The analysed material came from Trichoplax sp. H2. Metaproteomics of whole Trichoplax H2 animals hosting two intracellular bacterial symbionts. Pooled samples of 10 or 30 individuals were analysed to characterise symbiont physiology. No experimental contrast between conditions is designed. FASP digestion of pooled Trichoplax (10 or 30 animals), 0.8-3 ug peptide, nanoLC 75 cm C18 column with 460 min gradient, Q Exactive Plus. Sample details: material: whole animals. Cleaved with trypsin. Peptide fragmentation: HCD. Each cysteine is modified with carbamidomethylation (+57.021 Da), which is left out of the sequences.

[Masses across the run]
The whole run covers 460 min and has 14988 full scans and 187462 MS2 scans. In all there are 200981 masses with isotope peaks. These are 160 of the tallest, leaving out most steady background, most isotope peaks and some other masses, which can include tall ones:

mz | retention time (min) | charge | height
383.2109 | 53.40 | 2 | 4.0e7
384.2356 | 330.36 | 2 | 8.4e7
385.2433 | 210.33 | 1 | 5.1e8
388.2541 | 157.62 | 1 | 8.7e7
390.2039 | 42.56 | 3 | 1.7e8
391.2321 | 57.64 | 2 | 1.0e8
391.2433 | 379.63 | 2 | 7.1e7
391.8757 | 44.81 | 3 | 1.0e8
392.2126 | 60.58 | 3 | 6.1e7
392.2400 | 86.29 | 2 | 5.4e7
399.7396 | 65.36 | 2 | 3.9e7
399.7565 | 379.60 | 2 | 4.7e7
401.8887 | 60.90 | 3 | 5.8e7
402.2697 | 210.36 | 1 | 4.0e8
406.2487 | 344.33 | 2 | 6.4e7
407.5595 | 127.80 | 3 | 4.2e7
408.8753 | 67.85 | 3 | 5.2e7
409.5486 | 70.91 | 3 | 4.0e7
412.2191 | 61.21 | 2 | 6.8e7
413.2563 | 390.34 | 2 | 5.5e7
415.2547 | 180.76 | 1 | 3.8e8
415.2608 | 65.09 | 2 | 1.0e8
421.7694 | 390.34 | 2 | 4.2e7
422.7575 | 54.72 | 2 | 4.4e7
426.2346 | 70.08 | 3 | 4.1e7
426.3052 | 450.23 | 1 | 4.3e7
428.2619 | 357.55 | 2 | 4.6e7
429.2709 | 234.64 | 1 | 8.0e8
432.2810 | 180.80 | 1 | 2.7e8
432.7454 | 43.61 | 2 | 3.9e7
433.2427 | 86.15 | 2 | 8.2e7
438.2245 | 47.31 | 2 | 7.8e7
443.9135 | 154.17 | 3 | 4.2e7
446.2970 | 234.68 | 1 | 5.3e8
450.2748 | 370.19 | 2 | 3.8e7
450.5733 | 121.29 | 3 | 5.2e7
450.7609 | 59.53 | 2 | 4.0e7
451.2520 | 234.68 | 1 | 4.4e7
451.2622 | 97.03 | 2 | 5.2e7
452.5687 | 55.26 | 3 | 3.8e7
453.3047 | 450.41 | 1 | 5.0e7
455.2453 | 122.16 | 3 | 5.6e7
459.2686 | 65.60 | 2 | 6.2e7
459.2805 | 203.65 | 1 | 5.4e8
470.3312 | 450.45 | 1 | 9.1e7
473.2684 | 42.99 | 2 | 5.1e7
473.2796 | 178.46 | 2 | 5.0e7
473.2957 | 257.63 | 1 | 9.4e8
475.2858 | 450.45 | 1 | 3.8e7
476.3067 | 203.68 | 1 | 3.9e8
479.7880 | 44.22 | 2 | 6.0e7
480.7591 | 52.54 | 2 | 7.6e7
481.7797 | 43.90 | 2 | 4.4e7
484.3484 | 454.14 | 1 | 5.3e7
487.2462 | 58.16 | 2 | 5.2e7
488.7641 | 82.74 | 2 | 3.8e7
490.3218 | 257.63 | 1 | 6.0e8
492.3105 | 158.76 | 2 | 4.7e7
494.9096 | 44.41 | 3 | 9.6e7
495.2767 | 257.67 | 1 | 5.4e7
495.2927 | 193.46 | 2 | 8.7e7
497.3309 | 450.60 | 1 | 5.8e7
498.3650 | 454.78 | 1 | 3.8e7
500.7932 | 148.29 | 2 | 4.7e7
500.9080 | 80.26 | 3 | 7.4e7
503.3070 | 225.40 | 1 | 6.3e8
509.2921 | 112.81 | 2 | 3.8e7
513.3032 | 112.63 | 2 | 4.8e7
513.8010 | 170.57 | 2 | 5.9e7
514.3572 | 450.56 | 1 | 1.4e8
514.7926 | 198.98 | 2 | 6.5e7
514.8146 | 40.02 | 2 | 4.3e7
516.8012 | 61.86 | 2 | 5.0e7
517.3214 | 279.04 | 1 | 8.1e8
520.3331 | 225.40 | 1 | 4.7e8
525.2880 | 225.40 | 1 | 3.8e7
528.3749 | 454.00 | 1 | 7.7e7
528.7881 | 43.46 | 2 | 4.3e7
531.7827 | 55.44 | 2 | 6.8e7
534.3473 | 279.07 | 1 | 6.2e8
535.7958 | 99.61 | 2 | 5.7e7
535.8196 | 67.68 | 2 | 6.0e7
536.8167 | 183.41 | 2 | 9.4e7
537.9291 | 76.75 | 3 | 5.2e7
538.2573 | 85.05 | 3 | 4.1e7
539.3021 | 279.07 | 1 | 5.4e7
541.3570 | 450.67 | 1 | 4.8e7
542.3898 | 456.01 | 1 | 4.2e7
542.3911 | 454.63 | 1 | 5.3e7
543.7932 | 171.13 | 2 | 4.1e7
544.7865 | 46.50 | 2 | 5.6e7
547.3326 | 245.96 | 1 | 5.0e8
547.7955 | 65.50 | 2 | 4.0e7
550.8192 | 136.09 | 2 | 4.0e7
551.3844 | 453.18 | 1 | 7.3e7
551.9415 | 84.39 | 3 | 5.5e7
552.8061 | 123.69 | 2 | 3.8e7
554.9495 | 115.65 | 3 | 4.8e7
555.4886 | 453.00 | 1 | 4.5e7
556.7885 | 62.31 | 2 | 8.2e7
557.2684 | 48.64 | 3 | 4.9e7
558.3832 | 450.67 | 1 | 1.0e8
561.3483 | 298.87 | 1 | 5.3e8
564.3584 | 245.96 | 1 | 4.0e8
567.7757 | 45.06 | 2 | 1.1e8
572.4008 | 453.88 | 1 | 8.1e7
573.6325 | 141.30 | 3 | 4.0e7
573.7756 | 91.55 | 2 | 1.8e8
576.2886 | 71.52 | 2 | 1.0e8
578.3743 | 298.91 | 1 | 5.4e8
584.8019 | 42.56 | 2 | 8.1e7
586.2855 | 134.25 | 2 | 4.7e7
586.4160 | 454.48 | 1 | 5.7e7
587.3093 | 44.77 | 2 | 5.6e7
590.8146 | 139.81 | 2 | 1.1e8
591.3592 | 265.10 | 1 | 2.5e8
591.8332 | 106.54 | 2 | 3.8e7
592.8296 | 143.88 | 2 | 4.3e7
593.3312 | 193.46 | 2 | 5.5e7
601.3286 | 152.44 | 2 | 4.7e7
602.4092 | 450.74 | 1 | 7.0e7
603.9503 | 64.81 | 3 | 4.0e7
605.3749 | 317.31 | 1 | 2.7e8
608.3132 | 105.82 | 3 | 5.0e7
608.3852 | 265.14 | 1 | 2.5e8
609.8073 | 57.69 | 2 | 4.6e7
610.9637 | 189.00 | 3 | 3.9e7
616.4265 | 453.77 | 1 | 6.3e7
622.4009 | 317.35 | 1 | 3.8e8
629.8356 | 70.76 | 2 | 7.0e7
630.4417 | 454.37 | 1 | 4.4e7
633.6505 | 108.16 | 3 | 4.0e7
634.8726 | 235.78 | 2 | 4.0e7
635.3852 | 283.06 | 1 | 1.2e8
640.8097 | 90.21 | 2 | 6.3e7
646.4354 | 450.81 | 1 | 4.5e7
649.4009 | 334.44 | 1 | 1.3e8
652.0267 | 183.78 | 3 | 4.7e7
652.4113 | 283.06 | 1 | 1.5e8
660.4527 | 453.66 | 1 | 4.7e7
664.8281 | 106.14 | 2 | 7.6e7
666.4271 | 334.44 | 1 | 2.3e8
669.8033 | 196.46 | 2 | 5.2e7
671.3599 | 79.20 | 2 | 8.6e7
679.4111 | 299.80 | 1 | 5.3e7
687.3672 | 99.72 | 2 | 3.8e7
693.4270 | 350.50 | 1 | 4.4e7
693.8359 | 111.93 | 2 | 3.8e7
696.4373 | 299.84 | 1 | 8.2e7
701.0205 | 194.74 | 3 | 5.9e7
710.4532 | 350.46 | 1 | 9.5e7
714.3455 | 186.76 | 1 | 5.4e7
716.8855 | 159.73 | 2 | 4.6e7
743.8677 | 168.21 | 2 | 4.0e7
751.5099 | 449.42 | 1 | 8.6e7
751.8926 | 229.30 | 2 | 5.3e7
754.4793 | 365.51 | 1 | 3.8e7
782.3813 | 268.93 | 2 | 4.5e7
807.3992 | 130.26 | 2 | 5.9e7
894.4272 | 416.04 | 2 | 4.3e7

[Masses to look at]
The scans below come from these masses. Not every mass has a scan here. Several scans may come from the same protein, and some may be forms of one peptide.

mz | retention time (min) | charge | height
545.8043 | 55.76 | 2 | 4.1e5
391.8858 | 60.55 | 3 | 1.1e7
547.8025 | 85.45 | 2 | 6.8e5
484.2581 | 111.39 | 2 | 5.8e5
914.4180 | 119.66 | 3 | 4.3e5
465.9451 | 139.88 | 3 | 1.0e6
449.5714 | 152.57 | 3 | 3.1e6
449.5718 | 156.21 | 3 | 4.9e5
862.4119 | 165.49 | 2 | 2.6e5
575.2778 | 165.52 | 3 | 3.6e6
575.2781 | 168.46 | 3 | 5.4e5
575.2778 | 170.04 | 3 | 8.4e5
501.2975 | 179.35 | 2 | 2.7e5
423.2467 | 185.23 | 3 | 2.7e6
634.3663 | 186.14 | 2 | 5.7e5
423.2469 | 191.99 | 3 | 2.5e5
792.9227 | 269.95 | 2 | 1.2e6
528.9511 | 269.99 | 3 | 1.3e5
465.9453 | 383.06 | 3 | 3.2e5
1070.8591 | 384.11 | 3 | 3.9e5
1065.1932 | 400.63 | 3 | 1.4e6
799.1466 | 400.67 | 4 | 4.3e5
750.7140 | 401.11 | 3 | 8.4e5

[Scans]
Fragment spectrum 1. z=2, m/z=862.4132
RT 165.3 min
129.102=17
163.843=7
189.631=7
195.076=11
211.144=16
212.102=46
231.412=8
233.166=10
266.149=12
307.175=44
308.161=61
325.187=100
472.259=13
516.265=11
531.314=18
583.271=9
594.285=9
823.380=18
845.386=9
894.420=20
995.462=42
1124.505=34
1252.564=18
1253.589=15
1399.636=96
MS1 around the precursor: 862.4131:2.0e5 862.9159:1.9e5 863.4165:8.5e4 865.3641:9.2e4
Top hit: NPIFQETASYGHFGR
Match confidence: 0.99
Source protein: S-adenosylmethionine synthase (TRIADDRAFT_64181, B3S5D6, Trichoplax adhaerens)
Fragment annotation:
mz,ion
195.076,b2-NH3
211.144,int(PI)
212.102,b2
307.175,b3-H2O
308.161,b3-NH3
325.187,b3
472.259,b4
516.265,y4
823.380,y7
894.420,y8
995.462,y9
1124.505,y10
1252.564,y11
1399.636,y12

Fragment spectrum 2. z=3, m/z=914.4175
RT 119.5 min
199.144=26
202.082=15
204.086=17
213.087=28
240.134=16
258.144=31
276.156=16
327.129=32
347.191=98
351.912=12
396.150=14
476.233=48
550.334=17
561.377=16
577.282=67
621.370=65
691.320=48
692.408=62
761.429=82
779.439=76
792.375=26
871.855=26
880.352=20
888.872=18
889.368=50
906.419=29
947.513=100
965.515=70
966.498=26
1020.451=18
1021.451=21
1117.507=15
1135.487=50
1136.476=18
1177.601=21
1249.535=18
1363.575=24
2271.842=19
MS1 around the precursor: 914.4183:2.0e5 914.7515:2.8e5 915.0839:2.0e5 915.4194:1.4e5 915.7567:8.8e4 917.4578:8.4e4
Top hit: VVLTHAASWPDNSNNDNNTNTEAEK
Match confidence: 0.99
Source protein: Angio-associated migratory cell protein (TRIADDRAFT_54401, B3RRX6, Trichoplax adhaerens)
Fragment annotation:
mz,ion
199.144,b2
202.082,int(NS)
213.087,int(PD)
258.144,y2-H2O
276.156,y2
327.129,int(PDN)
347.191,y3
476.233,y4
550.334,b5
577.282,y5
621.370,b6
691.320,y6
692.408,b7
761.429,b8-H2O
779.439,b8
792.375,y7
880.352,y16-NH3++
888.872,y16++
906.419,y8
947.513,b9-H2O
965.515,b9
1020.451,y9
1021.451,y9 isotope
1135.487,y10
1177.601,b11
1249.535,y11
1363.575,y12

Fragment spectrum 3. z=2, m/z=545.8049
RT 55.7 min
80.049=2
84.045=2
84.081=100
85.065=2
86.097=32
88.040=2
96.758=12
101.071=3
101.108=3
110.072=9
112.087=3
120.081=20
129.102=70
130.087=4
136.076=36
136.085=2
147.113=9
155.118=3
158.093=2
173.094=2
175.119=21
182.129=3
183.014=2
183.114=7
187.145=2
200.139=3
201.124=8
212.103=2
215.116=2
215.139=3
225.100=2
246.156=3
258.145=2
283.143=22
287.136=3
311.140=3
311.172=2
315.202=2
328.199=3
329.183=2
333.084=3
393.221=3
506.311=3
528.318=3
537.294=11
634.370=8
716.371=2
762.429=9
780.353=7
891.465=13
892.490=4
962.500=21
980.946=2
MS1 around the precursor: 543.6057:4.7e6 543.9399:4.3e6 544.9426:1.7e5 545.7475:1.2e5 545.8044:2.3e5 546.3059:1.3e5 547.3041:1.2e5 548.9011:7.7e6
Top hit: KAEQQLFAR
Match confidence: 0.99
Source protein: Uncharacterized protein (TRIADDRAFT_23713, B3RVJ5, Trichoplax adhaerens)
Fragment annotation:
mz,ion
84.045,E-H2O immonium
84.081,K-NH3 immonium
86.097,L/I immonium
101.071,Q immonium
101.108,a1
112.087,R-NH3 immonium
120.081,F immonium
158.093,y1-NH3
175.119,y1
182.129,b2-H2O
183.114,b2-NH3
200.139,b2
246.156,y2
311.172,b3-H2O
329.183,b3
393.221,y3
506.311,y4
537.294,precursor-NH3++
634.370,y5
762.429,y6
891.465,y7
962.500,y8

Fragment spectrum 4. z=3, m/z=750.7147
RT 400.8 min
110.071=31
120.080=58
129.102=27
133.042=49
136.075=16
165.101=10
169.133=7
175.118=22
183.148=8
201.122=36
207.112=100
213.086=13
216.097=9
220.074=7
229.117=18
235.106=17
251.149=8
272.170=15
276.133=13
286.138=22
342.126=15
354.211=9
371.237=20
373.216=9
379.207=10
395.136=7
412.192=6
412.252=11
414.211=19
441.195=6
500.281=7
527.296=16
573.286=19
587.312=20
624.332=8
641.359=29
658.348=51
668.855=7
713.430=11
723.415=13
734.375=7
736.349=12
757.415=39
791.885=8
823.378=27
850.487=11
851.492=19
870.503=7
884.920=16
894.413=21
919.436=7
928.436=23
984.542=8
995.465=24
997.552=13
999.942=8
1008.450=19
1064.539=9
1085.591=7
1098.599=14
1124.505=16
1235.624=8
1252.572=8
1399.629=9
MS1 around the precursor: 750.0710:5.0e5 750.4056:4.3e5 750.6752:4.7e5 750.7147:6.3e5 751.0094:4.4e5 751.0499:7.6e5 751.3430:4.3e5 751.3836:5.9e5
Against scan 1, the neutral mass is about 526.31 Da heavier. The peaks in common include scan 1's y7, y8, y9, y10, y11 and y12. Moved by the same mass: that scan's b3 to 851.492 (b8 here).
Top hit: DLGLKNPIFQETASYGHFGR
Match confidence: 0.99
Source protein: S-adenosylmethionine synthase (TRIADDRAFT_64181, B3S5D6, Trichoplax adhaerens)
Fragment annotation:
mz,ion
110.071,H immonium
120.080,F immonium
136.075,Y immonium
175.118,y1
201.122,a2
229.117,b2
286.138,b3
379.207,y3
412.192,y7++
573.286,y5
624.332,b6-NH3
641.359,b6
736.349,y6
823.378,y7
851.492,b8
894.413,y8
995.465,y9
1124.505,y10
1252.572,y11
1399.629,y12
Probable second peptide in the scan: YIHLPVPDEVTNLVASEPVR (3+), giving y3 371.237, b3 414.211, y4 500.281, b4 527.296, y5 587.312, y6 658.348, b6 723.415, y7 757.415, y8 870.503, y9 984.542, b9 1064.539, y10 1085.591

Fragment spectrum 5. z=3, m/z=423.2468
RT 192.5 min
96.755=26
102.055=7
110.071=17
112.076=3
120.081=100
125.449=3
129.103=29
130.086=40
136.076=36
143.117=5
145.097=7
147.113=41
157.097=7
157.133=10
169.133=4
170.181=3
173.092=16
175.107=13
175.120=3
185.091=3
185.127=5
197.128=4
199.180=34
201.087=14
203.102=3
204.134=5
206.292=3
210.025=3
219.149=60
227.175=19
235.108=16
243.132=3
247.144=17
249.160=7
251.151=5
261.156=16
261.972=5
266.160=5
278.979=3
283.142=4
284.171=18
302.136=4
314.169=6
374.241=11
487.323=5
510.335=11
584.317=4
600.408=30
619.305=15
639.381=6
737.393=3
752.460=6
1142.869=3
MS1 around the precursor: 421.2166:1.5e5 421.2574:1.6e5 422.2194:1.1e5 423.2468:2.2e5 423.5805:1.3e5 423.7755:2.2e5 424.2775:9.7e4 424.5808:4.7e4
Top hit: TTAELLEIIHK
Match confidence: 0.99
Source protein: S-adenosylmethionine synthase (TRIADDRAFT_64181, B3S5D6, Trichoplax adhaerens)
Fragment annotation:
mz,ion
102.055,E immonium
110.071,H immonium
129.103,y1-H2O
130.086,y1-NH3
147.113,y1
175.107,a2
185.091,b2-H2O
203.102,b2
266.160,y2-H2O
284.171,y2
302.136,int(TAE)
314.169,int(AEL)
510.335,y4
639.381,y5
752.460,y6

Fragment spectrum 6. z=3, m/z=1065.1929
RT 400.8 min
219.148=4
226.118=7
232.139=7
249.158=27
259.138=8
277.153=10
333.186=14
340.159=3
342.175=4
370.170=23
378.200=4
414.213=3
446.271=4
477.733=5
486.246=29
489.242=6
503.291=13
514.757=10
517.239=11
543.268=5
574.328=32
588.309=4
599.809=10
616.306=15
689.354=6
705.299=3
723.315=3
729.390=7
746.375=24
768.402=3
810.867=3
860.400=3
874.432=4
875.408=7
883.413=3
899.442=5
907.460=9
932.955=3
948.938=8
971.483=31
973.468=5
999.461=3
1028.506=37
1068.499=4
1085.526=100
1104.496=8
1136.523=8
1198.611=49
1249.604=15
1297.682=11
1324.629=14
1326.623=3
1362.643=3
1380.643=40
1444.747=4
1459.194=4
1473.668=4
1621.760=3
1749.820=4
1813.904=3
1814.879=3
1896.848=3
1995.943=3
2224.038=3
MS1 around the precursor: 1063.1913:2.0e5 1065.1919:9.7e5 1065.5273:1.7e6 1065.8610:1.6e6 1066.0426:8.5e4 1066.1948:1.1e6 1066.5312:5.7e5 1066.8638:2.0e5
Top hit: YITDETIYHIMPSGQFVIGGPQGDAGLTGR
Match confidence: 0.99
Source protein: S-adenosylmethionine synthase (TRIADDRAFT_64181, B3S5D6, Trichoplax adhaerens)
Fragment annotation:
mz,ion
226.118,int(PQ)
232.139,y2
249.158,a2
277.153,b2
333.186,y3
340.159,int(GGPQ)
370.170,int(PSGQ)
378.200,b3
414.213,int(IYH)
446.271,y4
477.733,y10-NH3++
486.246,y10++
503.291,y5
514.757,y11++
517.239,int(PSGQF)
543.268,y12++
574.328,y6
599.809,y13++
616.306,b10-H2O++
689.354,y7
705.299,b6-H2O
723.315,b6
746.375,y8
874.432,y9
875.408,b15++
907.460,y19++
948.938,b16++
971.483,y10
999.461,b8
1028.506,y11
1068.499,y12-NH3
1085.526,y12
1136.523,b9
1198.611,y13
1249.604,b10
1297.682,y14
1362.643,b11-H2O
1380.643,b11
1444.747,y15
1459.194,y28++
1621.760,b14
1749.820,b15
1813.904,y19
1995.943,b17

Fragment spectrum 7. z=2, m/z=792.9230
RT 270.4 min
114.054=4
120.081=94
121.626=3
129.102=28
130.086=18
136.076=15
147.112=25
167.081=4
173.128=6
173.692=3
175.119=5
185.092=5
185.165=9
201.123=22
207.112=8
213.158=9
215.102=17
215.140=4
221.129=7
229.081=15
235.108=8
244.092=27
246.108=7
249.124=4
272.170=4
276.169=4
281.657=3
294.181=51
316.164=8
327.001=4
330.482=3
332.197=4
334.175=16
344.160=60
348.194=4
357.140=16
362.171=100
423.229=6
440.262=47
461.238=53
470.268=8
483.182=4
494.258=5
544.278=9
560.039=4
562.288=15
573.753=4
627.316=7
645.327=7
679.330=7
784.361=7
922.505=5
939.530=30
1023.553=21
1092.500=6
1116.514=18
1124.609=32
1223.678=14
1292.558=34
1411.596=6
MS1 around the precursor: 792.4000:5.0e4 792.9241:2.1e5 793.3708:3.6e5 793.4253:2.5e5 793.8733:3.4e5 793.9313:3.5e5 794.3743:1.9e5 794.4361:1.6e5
Top hit: (ac)-ATFVTTQPSGIPAPR
Match confidence: 0.99
Source protein: Uncharacterized protein (TRIADDRAFT_57407, B3RZD0, Trichoplax adhaerens)
Fragment annotation:
mz,ion
114.054,b1
120.081,F immonium
167.081,int(PS-H2O)
173.128,int(VT-CO)
175.119,y1
185.092,int(PS)
201.123,int(VT)
215.102,b2
221.129,int(TF-CO)
249.124,int(TF)
272.170,y2
334.175,a3
344.160,b3-H2O
348.194,int(TFV)
362.171,b3
423.229,y4-NH3
440.262,y4
461.238,b4
544.278,b5-H2O
562.288,b5
645.327,b6-H2O
922.505,y9
1023.553,y10
1124.609,y11
1223.678,y12

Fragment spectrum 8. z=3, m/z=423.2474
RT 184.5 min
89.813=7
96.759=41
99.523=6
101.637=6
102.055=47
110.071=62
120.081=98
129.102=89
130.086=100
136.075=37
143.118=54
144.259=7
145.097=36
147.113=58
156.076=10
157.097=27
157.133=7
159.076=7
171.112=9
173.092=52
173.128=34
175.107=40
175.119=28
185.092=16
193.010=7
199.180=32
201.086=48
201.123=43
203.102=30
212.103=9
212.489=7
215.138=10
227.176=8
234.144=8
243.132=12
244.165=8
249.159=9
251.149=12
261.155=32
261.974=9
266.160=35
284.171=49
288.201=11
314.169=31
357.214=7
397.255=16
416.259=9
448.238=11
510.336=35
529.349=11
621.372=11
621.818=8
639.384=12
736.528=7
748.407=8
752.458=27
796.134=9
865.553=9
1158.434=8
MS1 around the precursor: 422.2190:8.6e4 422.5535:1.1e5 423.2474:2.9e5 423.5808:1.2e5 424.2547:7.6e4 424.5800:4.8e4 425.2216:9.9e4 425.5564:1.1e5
Same precursor as scan 5, but 8 min earlier. The peaks in common include scan 5's b2, y1, y2, y4, y5 and y6.
Top hit: TTAELLEIIHK
Match confidence: 0.99
Source protein: S-adenosylmethionine synthase (TRIADDRAFT_64181, B3S5D6, Trichoplax adhaerens)
Fragment annotation:
mz,ion
102.055,E immonium
110.071,H immonium
129.102,y1-H2O
130.086,y1-NH3
147.113,y1
175.107,a2
185.092,b2-H2O
203.102,b2
266.160,y2-H2O
284.171,y2
314.169,int(AEL)
397.255,y3
510.336,y4
621.372,y5-H2O
639.384,y5
752.458,y6
865.553,y7

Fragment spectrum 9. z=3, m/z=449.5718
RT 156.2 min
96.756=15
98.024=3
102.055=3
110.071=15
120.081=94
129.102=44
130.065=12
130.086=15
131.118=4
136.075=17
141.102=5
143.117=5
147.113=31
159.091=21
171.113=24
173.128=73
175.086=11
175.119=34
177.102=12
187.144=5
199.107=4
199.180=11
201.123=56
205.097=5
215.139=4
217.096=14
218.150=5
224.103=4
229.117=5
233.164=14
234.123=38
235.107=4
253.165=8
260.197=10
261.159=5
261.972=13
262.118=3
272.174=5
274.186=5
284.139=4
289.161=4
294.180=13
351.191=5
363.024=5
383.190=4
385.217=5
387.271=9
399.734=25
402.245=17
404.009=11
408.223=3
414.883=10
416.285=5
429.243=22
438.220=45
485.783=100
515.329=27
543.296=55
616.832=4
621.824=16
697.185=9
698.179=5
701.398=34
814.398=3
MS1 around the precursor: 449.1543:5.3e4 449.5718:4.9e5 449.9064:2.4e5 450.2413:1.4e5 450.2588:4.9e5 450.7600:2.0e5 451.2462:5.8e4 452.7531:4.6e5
Top hit: NFDLRPGCIVR
Match confidence: 0.99
Source protein: S-adenosylmethionine synthase (TRIADDRAFT_64181, B3S5D6, Trichoplax adhaerens)
Fragment annotation:
mz,ion
120.081,F immonium
175.119,y1
234.123,a2
262.118,b2
274.186,y2
351.191,y6++
385.217,int(DLR)
387.271,y3
429.243,y7++
485.783,y8++
543.296,y9++
616.832,y10++

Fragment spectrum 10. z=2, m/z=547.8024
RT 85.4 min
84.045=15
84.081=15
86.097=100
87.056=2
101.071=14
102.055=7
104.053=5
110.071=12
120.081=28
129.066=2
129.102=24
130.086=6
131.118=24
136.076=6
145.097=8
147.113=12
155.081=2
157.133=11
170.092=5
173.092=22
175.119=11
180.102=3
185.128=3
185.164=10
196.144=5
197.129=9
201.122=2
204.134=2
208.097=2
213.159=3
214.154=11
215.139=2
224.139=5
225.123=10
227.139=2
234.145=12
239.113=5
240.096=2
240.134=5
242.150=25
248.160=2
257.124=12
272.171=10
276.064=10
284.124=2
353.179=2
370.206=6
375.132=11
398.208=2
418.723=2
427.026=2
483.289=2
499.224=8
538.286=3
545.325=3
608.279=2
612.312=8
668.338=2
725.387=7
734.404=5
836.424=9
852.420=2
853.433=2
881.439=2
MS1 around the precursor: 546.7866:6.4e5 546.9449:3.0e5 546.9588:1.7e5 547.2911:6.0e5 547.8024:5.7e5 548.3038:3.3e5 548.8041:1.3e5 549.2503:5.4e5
Top hit: LQQLINQHT
Match confidence: 0.99
Source protein: Thioredoxin (TRIADDRAFT_25254, B3RXW3, Trichoplax adhaerens)
Fragment annotation:
mz,ion
84.045,Q-NH3 immonium
86.097,L/I immonium
87.056,N immonium
101.071,Q immonium
102.055,y1-H2O
110.071,H immonium
214.154,a2
224.139,b2-H2O
225.123,b2-NH3
239.113,y2-H2O
242.150,b2
257.124,y2
353.179,b3-NH3
370.206,b3
418.723,y7-NH3++
483.289,b4
499.224,y4
612.312,y5
725.387,y6
836.424,y7-NH3

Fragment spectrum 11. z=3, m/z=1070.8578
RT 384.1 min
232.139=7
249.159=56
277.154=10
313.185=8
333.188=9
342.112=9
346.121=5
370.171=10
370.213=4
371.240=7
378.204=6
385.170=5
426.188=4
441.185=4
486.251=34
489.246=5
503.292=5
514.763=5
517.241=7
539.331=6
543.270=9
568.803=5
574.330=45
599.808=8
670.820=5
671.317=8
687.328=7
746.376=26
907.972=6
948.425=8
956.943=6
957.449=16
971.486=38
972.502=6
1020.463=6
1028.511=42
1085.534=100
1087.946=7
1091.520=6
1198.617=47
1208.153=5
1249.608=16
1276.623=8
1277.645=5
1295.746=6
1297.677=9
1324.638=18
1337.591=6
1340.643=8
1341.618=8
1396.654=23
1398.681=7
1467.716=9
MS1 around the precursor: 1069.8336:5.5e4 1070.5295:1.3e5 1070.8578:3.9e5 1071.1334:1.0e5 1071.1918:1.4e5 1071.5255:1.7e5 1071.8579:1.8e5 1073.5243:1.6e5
Top hit: YITDETIYHIM(ox)PSGQFVIGGPQGDAGLTGR as its M+1 isotope
Match confidence: 0.90
Source protein: S-adenosylmethionine synthase (TRIADDRAFT_64181, B3S5D6, Trichoplax adhaerens)
Fragment annotation:
mz,ion
232.139,y2
249.159,a2
277.154,b2
333.188,y3
346.121,int(TDE)
370.171,int(PSGQ)
378.204,b3
486.251,y10++
503.292,y5
514.763,y11++
517.241,int(PSGQF)
543.270,y12++
574.330,y6
599.808,y13++
746.376,y8
948.425,b16-NH3++
956.943,b16++
957.449,b16++ isotope
971.486,y10
1028.511,y11
1085.534,y12
1091.520,b19++
1198.617,y13
1249.608,b10
1297.677,y14
1396.654,b11

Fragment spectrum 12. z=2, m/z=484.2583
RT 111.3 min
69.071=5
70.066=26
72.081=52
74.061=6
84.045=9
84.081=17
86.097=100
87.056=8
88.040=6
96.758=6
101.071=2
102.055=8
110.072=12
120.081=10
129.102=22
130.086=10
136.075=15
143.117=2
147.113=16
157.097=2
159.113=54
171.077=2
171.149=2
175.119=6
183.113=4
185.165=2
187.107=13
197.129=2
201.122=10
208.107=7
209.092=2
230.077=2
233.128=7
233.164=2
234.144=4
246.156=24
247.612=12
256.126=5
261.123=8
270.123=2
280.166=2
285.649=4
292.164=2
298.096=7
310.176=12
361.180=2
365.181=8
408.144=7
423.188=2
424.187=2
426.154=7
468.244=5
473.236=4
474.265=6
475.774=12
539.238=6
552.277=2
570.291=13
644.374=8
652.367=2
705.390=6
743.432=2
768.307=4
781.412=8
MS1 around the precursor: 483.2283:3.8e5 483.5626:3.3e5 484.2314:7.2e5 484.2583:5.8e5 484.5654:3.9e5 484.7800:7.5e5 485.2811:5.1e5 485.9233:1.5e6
Top hit: SVEAISFSK
Match confidence: 0.98
Source protein: Angio-associated migratory cell protein (TRIADDRAFT_54401, B3RRX6, Trichoplax adhaerens)
Fragment annotation:
mz,ion
72.081,V immonium
84.045,E-H2O immonium
84.081,K-NH3 immonium
86.097,L/I immonium
102.055,E immonium
120.081,F immonium
129.102,y1-H2O
130.086,y1-NH3
147.113,y1
159.113,a2
183.113,int(IS-H2O)
187.107,b2
201.122,int(IS)
234.144,y2
468.244,y4
652.367,y6
781.412,y7
Probable second peptide in the scan: HCQINDLPYYK (3+), giving b2 298.096, y2 310.176, b3 426.154, y3 473.236, b4 539.238, y4 570.291, b6 768.307

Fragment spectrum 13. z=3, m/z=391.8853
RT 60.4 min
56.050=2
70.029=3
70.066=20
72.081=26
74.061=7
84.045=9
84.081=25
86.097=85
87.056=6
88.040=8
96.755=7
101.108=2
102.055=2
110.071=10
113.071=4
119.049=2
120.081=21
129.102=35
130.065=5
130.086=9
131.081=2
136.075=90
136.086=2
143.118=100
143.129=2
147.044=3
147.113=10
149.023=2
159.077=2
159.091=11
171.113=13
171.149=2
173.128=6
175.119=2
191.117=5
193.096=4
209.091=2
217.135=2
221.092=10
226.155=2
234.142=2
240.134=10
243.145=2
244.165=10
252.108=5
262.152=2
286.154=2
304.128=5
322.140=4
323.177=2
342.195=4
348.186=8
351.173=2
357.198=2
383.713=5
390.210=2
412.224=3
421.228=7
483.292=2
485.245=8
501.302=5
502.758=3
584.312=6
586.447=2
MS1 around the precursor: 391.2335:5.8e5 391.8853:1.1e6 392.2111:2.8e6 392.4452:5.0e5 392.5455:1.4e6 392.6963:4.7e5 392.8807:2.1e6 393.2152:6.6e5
Top hit: NKFPWEKPK
Match confidence: 0.40
Source protein: S-adenosylmethionine synthase (TRIADDRAFT_64181, B3S5D6, Trichoplax adhaerens), if the peptide is right
Fragment annotation:
mz,ion
70.066,P immonium
74.061,y1++
84.045,E-H2O immonium
84.081,K-NH3 immonium
87.056,a1
101.108,K immonium
102.055,E immonium
113.071,b2-H2O++
120.081,F immonium
129.102,y1-H2O
130.086,y1-NH3
147.113,y1
159.091,W immonium
226.155,y2-H2O
243.145,b2
244.165,y2
262.152,y6+++
383.713,y6-H2O++
390.210,b3
483.292,y4-H2O
501.302,y4

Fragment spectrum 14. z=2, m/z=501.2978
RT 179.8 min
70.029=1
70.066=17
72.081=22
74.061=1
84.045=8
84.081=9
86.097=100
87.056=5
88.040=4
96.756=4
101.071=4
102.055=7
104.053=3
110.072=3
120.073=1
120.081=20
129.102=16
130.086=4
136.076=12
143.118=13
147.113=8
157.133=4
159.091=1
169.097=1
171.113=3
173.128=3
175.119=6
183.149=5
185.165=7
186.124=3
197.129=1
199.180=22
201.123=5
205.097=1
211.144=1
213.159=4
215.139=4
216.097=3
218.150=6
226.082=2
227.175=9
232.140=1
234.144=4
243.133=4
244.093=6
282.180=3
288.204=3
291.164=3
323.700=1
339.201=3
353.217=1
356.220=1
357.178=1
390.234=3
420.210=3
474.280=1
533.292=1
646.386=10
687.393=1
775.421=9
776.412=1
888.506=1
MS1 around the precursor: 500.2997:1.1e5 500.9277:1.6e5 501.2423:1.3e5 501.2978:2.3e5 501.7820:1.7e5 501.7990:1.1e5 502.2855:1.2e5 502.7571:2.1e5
Top hit: unassigned

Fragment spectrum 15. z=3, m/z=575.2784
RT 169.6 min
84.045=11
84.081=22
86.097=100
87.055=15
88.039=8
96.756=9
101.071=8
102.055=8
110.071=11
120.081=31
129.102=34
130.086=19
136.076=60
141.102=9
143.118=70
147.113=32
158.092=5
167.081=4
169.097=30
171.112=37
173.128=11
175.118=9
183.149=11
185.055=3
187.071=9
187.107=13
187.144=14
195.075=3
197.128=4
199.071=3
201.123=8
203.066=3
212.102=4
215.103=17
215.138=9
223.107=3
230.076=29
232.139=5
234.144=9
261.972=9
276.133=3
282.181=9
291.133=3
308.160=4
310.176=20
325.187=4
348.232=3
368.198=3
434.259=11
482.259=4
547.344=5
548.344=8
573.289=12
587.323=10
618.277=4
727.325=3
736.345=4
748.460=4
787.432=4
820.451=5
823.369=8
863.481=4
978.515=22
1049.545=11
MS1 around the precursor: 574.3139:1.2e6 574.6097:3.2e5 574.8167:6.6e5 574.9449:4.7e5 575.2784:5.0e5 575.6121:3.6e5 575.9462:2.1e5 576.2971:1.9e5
Same neutral mass as scan 1, in a different charge state, but 4 min later. Shared peaks include that scan's b2, b3 and y7.
Top hit: NPIFQETASYGHFGR
Match confidence: 0.99
Source protein: S-adenosylmethionine synthase (TRIADDRAFT_64181, B3S5D6, Trichoplax adhaerens)
Fragment annotation:
mz,ion
84.045,E-H2O immonium
86.097,L/I immonium
87.055,a1
101.071,Q immonium
102.055,E immonium
110.071,H immonium
120.081,F immonium
136.076,Y immonium
158.092,y1-NH3
175.118,y1
195.075,b2-NH3
212.102,b2
232.139,y2
308.160,b3-NH3
325.187,b3
573.289,y5
618.277,y11-NH3++
736.345,y6
823.369,y7

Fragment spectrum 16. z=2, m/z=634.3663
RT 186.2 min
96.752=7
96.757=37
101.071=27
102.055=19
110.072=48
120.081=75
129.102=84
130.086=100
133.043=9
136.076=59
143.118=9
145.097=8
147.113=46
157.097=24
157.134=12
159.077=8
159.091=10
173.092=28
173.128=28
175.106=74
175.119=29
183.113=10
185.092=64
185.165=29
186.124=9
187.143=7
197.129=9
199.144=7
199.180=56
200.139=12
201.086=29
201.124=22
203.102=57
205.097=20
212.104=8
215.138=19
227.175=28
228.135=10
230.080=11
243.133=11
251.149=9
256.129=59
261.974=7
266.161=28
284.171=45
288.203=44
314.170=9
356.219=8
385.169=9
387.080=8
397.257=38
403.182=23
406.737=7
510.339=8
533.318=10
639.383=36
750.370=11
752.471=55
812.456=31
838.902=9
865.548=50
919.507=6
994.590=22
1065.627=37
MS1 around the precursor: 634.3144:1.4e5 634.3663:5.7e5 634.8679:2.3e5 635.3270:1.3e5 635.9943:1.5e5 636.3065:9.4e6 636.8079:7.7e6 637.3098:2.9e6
Same neutral mass as scan 5, in a different charge state, but 6 min earlier. Shared peaks include scan 5's b2, y1, y2, y4, y5 and y6.
Top hit: TTAELLEIIHK
Match confidence: 0.99
Source protein: S-adenosylmethionine synthase (TRIADDRAFT_64181, B3S5D6, Trichoplax adhaerens)
Fragment annotation:
mz,ion
102.055,E immonium
110.072,H immonium
129.102,y1-H2O
130.086,y1-NH3
145.097,int(TA-CO)
147.113,y1
173.092,int(TA)
175.106,a2
185.092,b2-H2O
199.180,int(LL-CO)
201.086,int(AE)
203.102,b2
215.138,int(EL-CO)
227.175,int(LL)
243.133,int(EL)
251.149,int(IH)
256.129,b3-H2O
266.161,y2-H2O
284.171,y2
314.170,int(AEL)
356.219,int(ELL)
385.169,b4-H2O
397.257,y3
403.182,b4
510.339,y4
533.318,y9++
639.383,y5
752.471,y6
865.548,y7
994.590,y8
1065.627,y9

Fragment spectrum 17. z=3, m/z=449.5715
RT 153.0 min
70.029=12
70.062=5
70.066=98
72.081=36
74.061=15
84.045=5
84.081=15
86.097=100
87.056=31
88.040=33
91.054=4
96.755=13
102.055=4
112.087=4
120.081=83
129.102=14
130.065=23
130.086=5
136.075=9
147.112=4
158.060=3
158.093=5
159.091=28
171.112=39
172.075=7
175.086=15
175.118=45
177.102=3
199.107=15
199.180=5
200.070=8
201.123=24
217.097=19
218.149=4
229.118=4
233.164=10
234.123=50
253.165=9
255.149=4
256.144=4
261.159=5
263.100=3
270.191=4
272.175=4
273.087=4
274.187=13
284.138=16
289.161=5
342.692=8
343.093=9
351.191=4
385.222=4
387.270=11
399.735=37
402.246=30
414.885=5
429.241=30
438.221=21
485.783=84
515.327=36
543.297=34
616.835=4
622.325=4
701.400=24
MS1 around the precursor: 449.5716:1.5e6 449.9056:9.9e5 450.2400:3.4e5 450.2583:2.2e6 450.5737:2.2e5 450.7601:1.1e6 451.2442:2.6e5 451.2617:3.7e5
The same precursor as scan 9, but 3 min earlier. The peaks in common include scan 9's y1, y2, y3, y6++, y7++, y8++, y9++ and y10++.
Top hit: NFDLRPGCIVR
Match confidence: 0.99
Source protein: S-adenosylmethionine synthase (TRIADDRAFT_64181, B3S5D6, Trichoplax adhaerens)
Fragment annotation:
mz,ion
70.066,P immonium
72.081,V immonium
86.097,L/I immonium
87.056,a1
88.040,D immonium
112.087,R-NH3 immonium
120.081,F immonium
158.093,y1-NH3
175.118,y1
201.123,int(DL-CO)
229.118,int(DL)
234.123,a2
263.100,int(FD)
270.191,int(LR)
274.187,y2
351.191,y6++
387.270,y3
429.241,y7++
485.783,y8++
543.297,y9++
616.835,y10++

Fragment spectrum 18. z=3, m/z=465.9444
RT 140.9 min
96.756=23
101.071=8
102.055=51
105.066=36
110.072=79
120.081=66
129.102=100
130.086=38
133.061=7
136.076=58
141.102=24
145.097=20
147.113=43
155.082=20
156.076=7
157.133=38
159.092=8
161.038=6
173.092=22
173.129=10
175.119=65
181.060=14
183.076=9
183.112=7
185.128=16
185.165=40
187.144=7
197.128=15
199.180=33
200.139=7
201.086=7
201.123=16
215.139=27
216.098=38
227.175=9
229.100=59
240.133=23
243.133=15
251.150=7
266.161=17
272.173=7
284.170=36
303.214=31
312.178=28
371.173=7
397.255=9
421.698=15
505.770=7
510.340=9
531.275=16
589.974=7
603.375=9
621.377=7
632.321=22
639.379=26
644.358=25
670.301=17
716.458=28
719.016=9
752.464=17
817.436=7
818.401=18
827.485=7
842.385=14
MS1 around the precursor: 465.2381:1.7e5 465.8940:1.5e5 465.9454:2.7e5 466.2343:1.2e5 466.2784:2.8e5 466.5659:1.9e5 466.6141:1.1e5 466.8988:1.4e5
Compared with scan 8, this peptide measures about 128.09 Da heavier. Recurring here: that scan's y1, y2, y3, y4, y5 and y6.
Top hit: KTTAELLEIIHK
Match confidence: 0.99
Source protein: S-adenosylmethionine synthase (TRIADDRAFT_64181, B3S5D6, Trichoplax adhaerens)
Fragment annotation:
mz,ion
102.055,E immonium
110.072,H immonium
129.102,y1-H2O
130.086,y1-NH3
147.113,y1
266.161,y2-H2O
284.170,y2
397.255,y3
510.340,y4
531.275,b5
621.377,y5-H2O
639.379,y5
644.358,b6
752.464,y6

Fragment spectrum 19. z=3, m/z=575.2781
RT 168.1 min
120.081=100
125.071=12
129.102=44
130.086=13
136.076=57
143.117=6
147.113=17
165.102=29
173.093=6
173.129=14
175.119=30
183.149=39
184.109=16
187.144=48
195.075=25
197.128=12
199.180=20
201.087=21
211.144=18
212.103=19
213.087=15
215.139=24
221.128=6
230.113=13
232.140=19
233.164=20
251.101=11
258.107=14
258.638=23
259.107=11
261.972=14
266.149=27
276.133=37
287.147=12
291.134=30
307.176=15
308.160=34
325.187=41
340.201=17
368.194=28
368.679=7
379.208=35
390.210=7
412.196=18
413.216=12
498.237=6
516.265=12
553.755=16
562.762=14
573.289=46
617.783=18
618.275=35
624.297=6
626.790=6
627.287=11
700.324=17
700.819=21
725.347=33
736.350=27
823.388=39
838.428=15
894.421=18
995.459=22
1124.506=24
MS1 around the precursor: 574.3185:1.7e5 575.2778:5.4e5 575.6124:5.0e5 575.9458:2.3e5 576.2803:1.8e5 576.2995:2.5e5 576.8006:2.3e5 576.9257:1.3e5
The same neutral mass as scan 1, in a different charge state, but 3 min later. Shared peaks include that scan's b2, b3, y4, y7, y8, y9 and y10.
Top hit: NPIFQETASYGHFGR
Match confidence: 0.99
Source protein: S-adenosylmethionine synthase (TRIADDRAFT_64181, B3S5D6, Trichoplax adhaerens)
Fragment annotation:
mz,ion
120.081,F immonium
136.076,Y immonium
173.093,int(TA)
175.119,y1
183.149,int(PI-CO)
184.109,a2
195.075,b2-NH3
211.144,int(PI)
212.103,b2
230.113,int(QE-CO)
232.140,y2
251.101,int(SY)
258.107,int(QE)
258.638,y4++
276.133,int(FQ)
287.147,y5++
307.176,b3-H2O
308.160,b3-NH3
325.187,b3
368.679,y6++
379.208,y3
412.196,y7++
498.237,y9++
516.265,y4
553.755,y10-H2O++
562.762,y10++
573.289,y5
617.783,y11-H2O++
618.275,y11-NH3++
626.790,y11++
700.324,y12++
700.819,y12++ isotope
736.350,y6
823.388,y7
894.421,y8
995.459,y9
1124.506,y10

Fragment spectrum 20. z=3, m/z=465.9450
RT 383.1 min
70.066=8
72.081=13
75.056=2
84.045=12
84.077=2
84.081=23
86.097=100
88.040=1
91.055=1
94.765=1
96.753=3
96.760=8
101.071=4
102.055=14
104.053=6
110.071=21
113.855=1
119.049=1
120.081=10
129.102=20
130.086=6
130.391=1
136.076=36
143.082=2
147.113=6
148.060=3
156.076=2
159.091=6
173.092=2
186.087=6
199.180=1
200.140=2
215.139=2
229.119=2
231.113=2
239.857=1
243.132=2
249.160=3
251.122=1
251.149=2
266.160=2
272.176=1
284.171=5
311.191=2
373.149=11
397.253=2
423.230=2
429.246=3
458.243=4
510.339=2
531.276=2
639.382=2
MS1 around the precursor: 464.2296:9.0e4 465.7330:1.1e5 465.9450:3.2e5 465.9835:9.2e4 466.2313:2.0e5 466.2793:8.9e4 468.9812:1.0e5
The same precursor as scan 18, but 242 min later. Recurring here: scan 18's b5, y1, y2, y3, y4 and y5.
Top hit: KTTAELLEIIHK
Match confidence: 0.99
Source protein: S-adenosylmethionine synthase (TRIADDRAFT_64181, B3S5D6, Trichoplax adhaerens)
Fragment annotation:
mz,ion
84.045,E-H2O immonium
84.081,K-NH3 immonium
86.097,L/I immonium
102.055,E immonium
110.071,H immonium
129.102,y1-H2O
130.086,y1-NH3
147.113,y1
266.160,y2-H2O
284.171,y2
311.191,y5-H2O++
397.253,y3
510.339,y4
531.276,b5
639.382,y5

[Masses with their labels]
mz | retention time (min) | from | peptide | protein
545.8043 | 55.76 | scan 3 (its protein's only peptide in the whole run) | KAEQQLFAR | Uncharacterized protein (B3RVJ5) (rests on one peptide)
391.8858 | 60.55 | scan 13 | NKFPWEKPK (only a guess) | S-adenosylmethionine synthase (B3S5D6), if the peptide is right
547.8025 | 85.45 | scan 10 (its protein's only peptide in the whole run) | LQQLINQHT | Thioredoxin (B3RXW3) (rests on one peptide)
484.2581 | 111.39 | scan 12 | SVEAISFSK | Angio-associated migratory cell protein (B3RRX6)
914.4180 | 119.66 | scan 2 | VVLTHAASWPDNSNNDNNTNTEAEK | Angio-associated migratory cell protein (B3RRX6)
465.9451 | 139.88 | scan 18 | KTTAELLEIIHK | S-adenosylmethionine synthase (B3S5D6)
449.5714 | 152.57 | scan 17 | NFDLRPGCIVR | S-adenosylmethionine synthase (B3S5D6)
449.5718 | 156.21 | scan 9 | NFDLRPGCIVR | S-adenosylmethionine synthase (B3S5D6)
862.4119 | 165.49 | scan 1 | NPIFQETASYGHFGR | S-adenosylmethionine synthase (B3S5D6)
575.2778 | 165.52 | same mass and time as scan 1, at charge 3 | NPIFQETASYGHFGR | S-adenosylmethionine synthase (B3S5D6)
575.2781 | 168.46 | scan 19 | NPIFQETASYGHFGR | S-adenosylmethionine synthase (B3S5D6)
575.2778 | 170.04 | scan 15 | NPIFQETASYGHFGR | S-adenosylmethionine synthase (B3S5D6)
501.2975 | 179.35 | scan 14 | no label | -
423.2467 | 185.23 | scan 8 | TTAELLEIIHK | S-adenosylmethionine synthase (B3S5D6)
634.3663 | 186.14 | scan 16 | TTAELLEIIHK | S-adenosylmethionine synthase (B3S5D6)
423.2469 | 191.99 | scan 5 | TTAELLEIIHK | S-adenosylmethionine synthase (B3S5D6)
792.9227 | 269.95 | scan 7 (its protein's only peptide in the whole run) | (ac)-ATFVTTQPSGIPAPR | Uncharacterized protein (B3RZD0) (rests on one peptide)
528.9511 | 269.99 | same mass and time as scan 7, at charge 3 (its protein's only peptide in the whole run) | (ac)-ATFVTTQPSGIPAPR | Uncharacterized protein (B3RZD0) (rests on one peptide)
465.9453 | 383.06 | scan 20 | KTTAELLEIIHK | S-adenosylmethionine synthase (B3S5D6)
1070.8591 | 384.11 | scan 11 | YITDETIYHIM(ox)PSGQFVIGGPQGDAGLTGR as its M+1 isotope | S-adenosylmethionine synthase (B3S5D6)
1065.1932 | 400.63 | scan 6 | YITDETIYHIMPSGQFVIGGPQGDAGLTGR | S-adenosylmethionine synthase (B3S5D6)
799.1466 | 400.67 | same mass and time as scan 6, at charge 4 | YITDETIYHIMPSGQFVIGGPQGDAGLTGR | S-adenosylmethionine synthase (B3S5D6)
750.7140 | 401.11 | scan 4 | DLGLKNPIFQETASYGHFGR | S-adenosylmethionine synthase (B3S5D6)

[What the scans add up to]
- Scans 1, 4, 5, 6, 8, 9, 11, 15, 16, 17, 18, 19 and 20: 6 peptides of S-adenosylmethionine synthase (TRIADDRAFT_64181, B3S5D6, Trichoplax adhaerens). These scans cover residues 231-260 and 336-378 of its 391 residues. Scan 13 may belong here too.
- Scans 2 and 12: 2 peptides of Angio-associated migratory cell protein (TRIADDRAFT_54401, B3RRX6, Trichoplax adhaerens). These scans cover residues 256-289 of its 382 residues.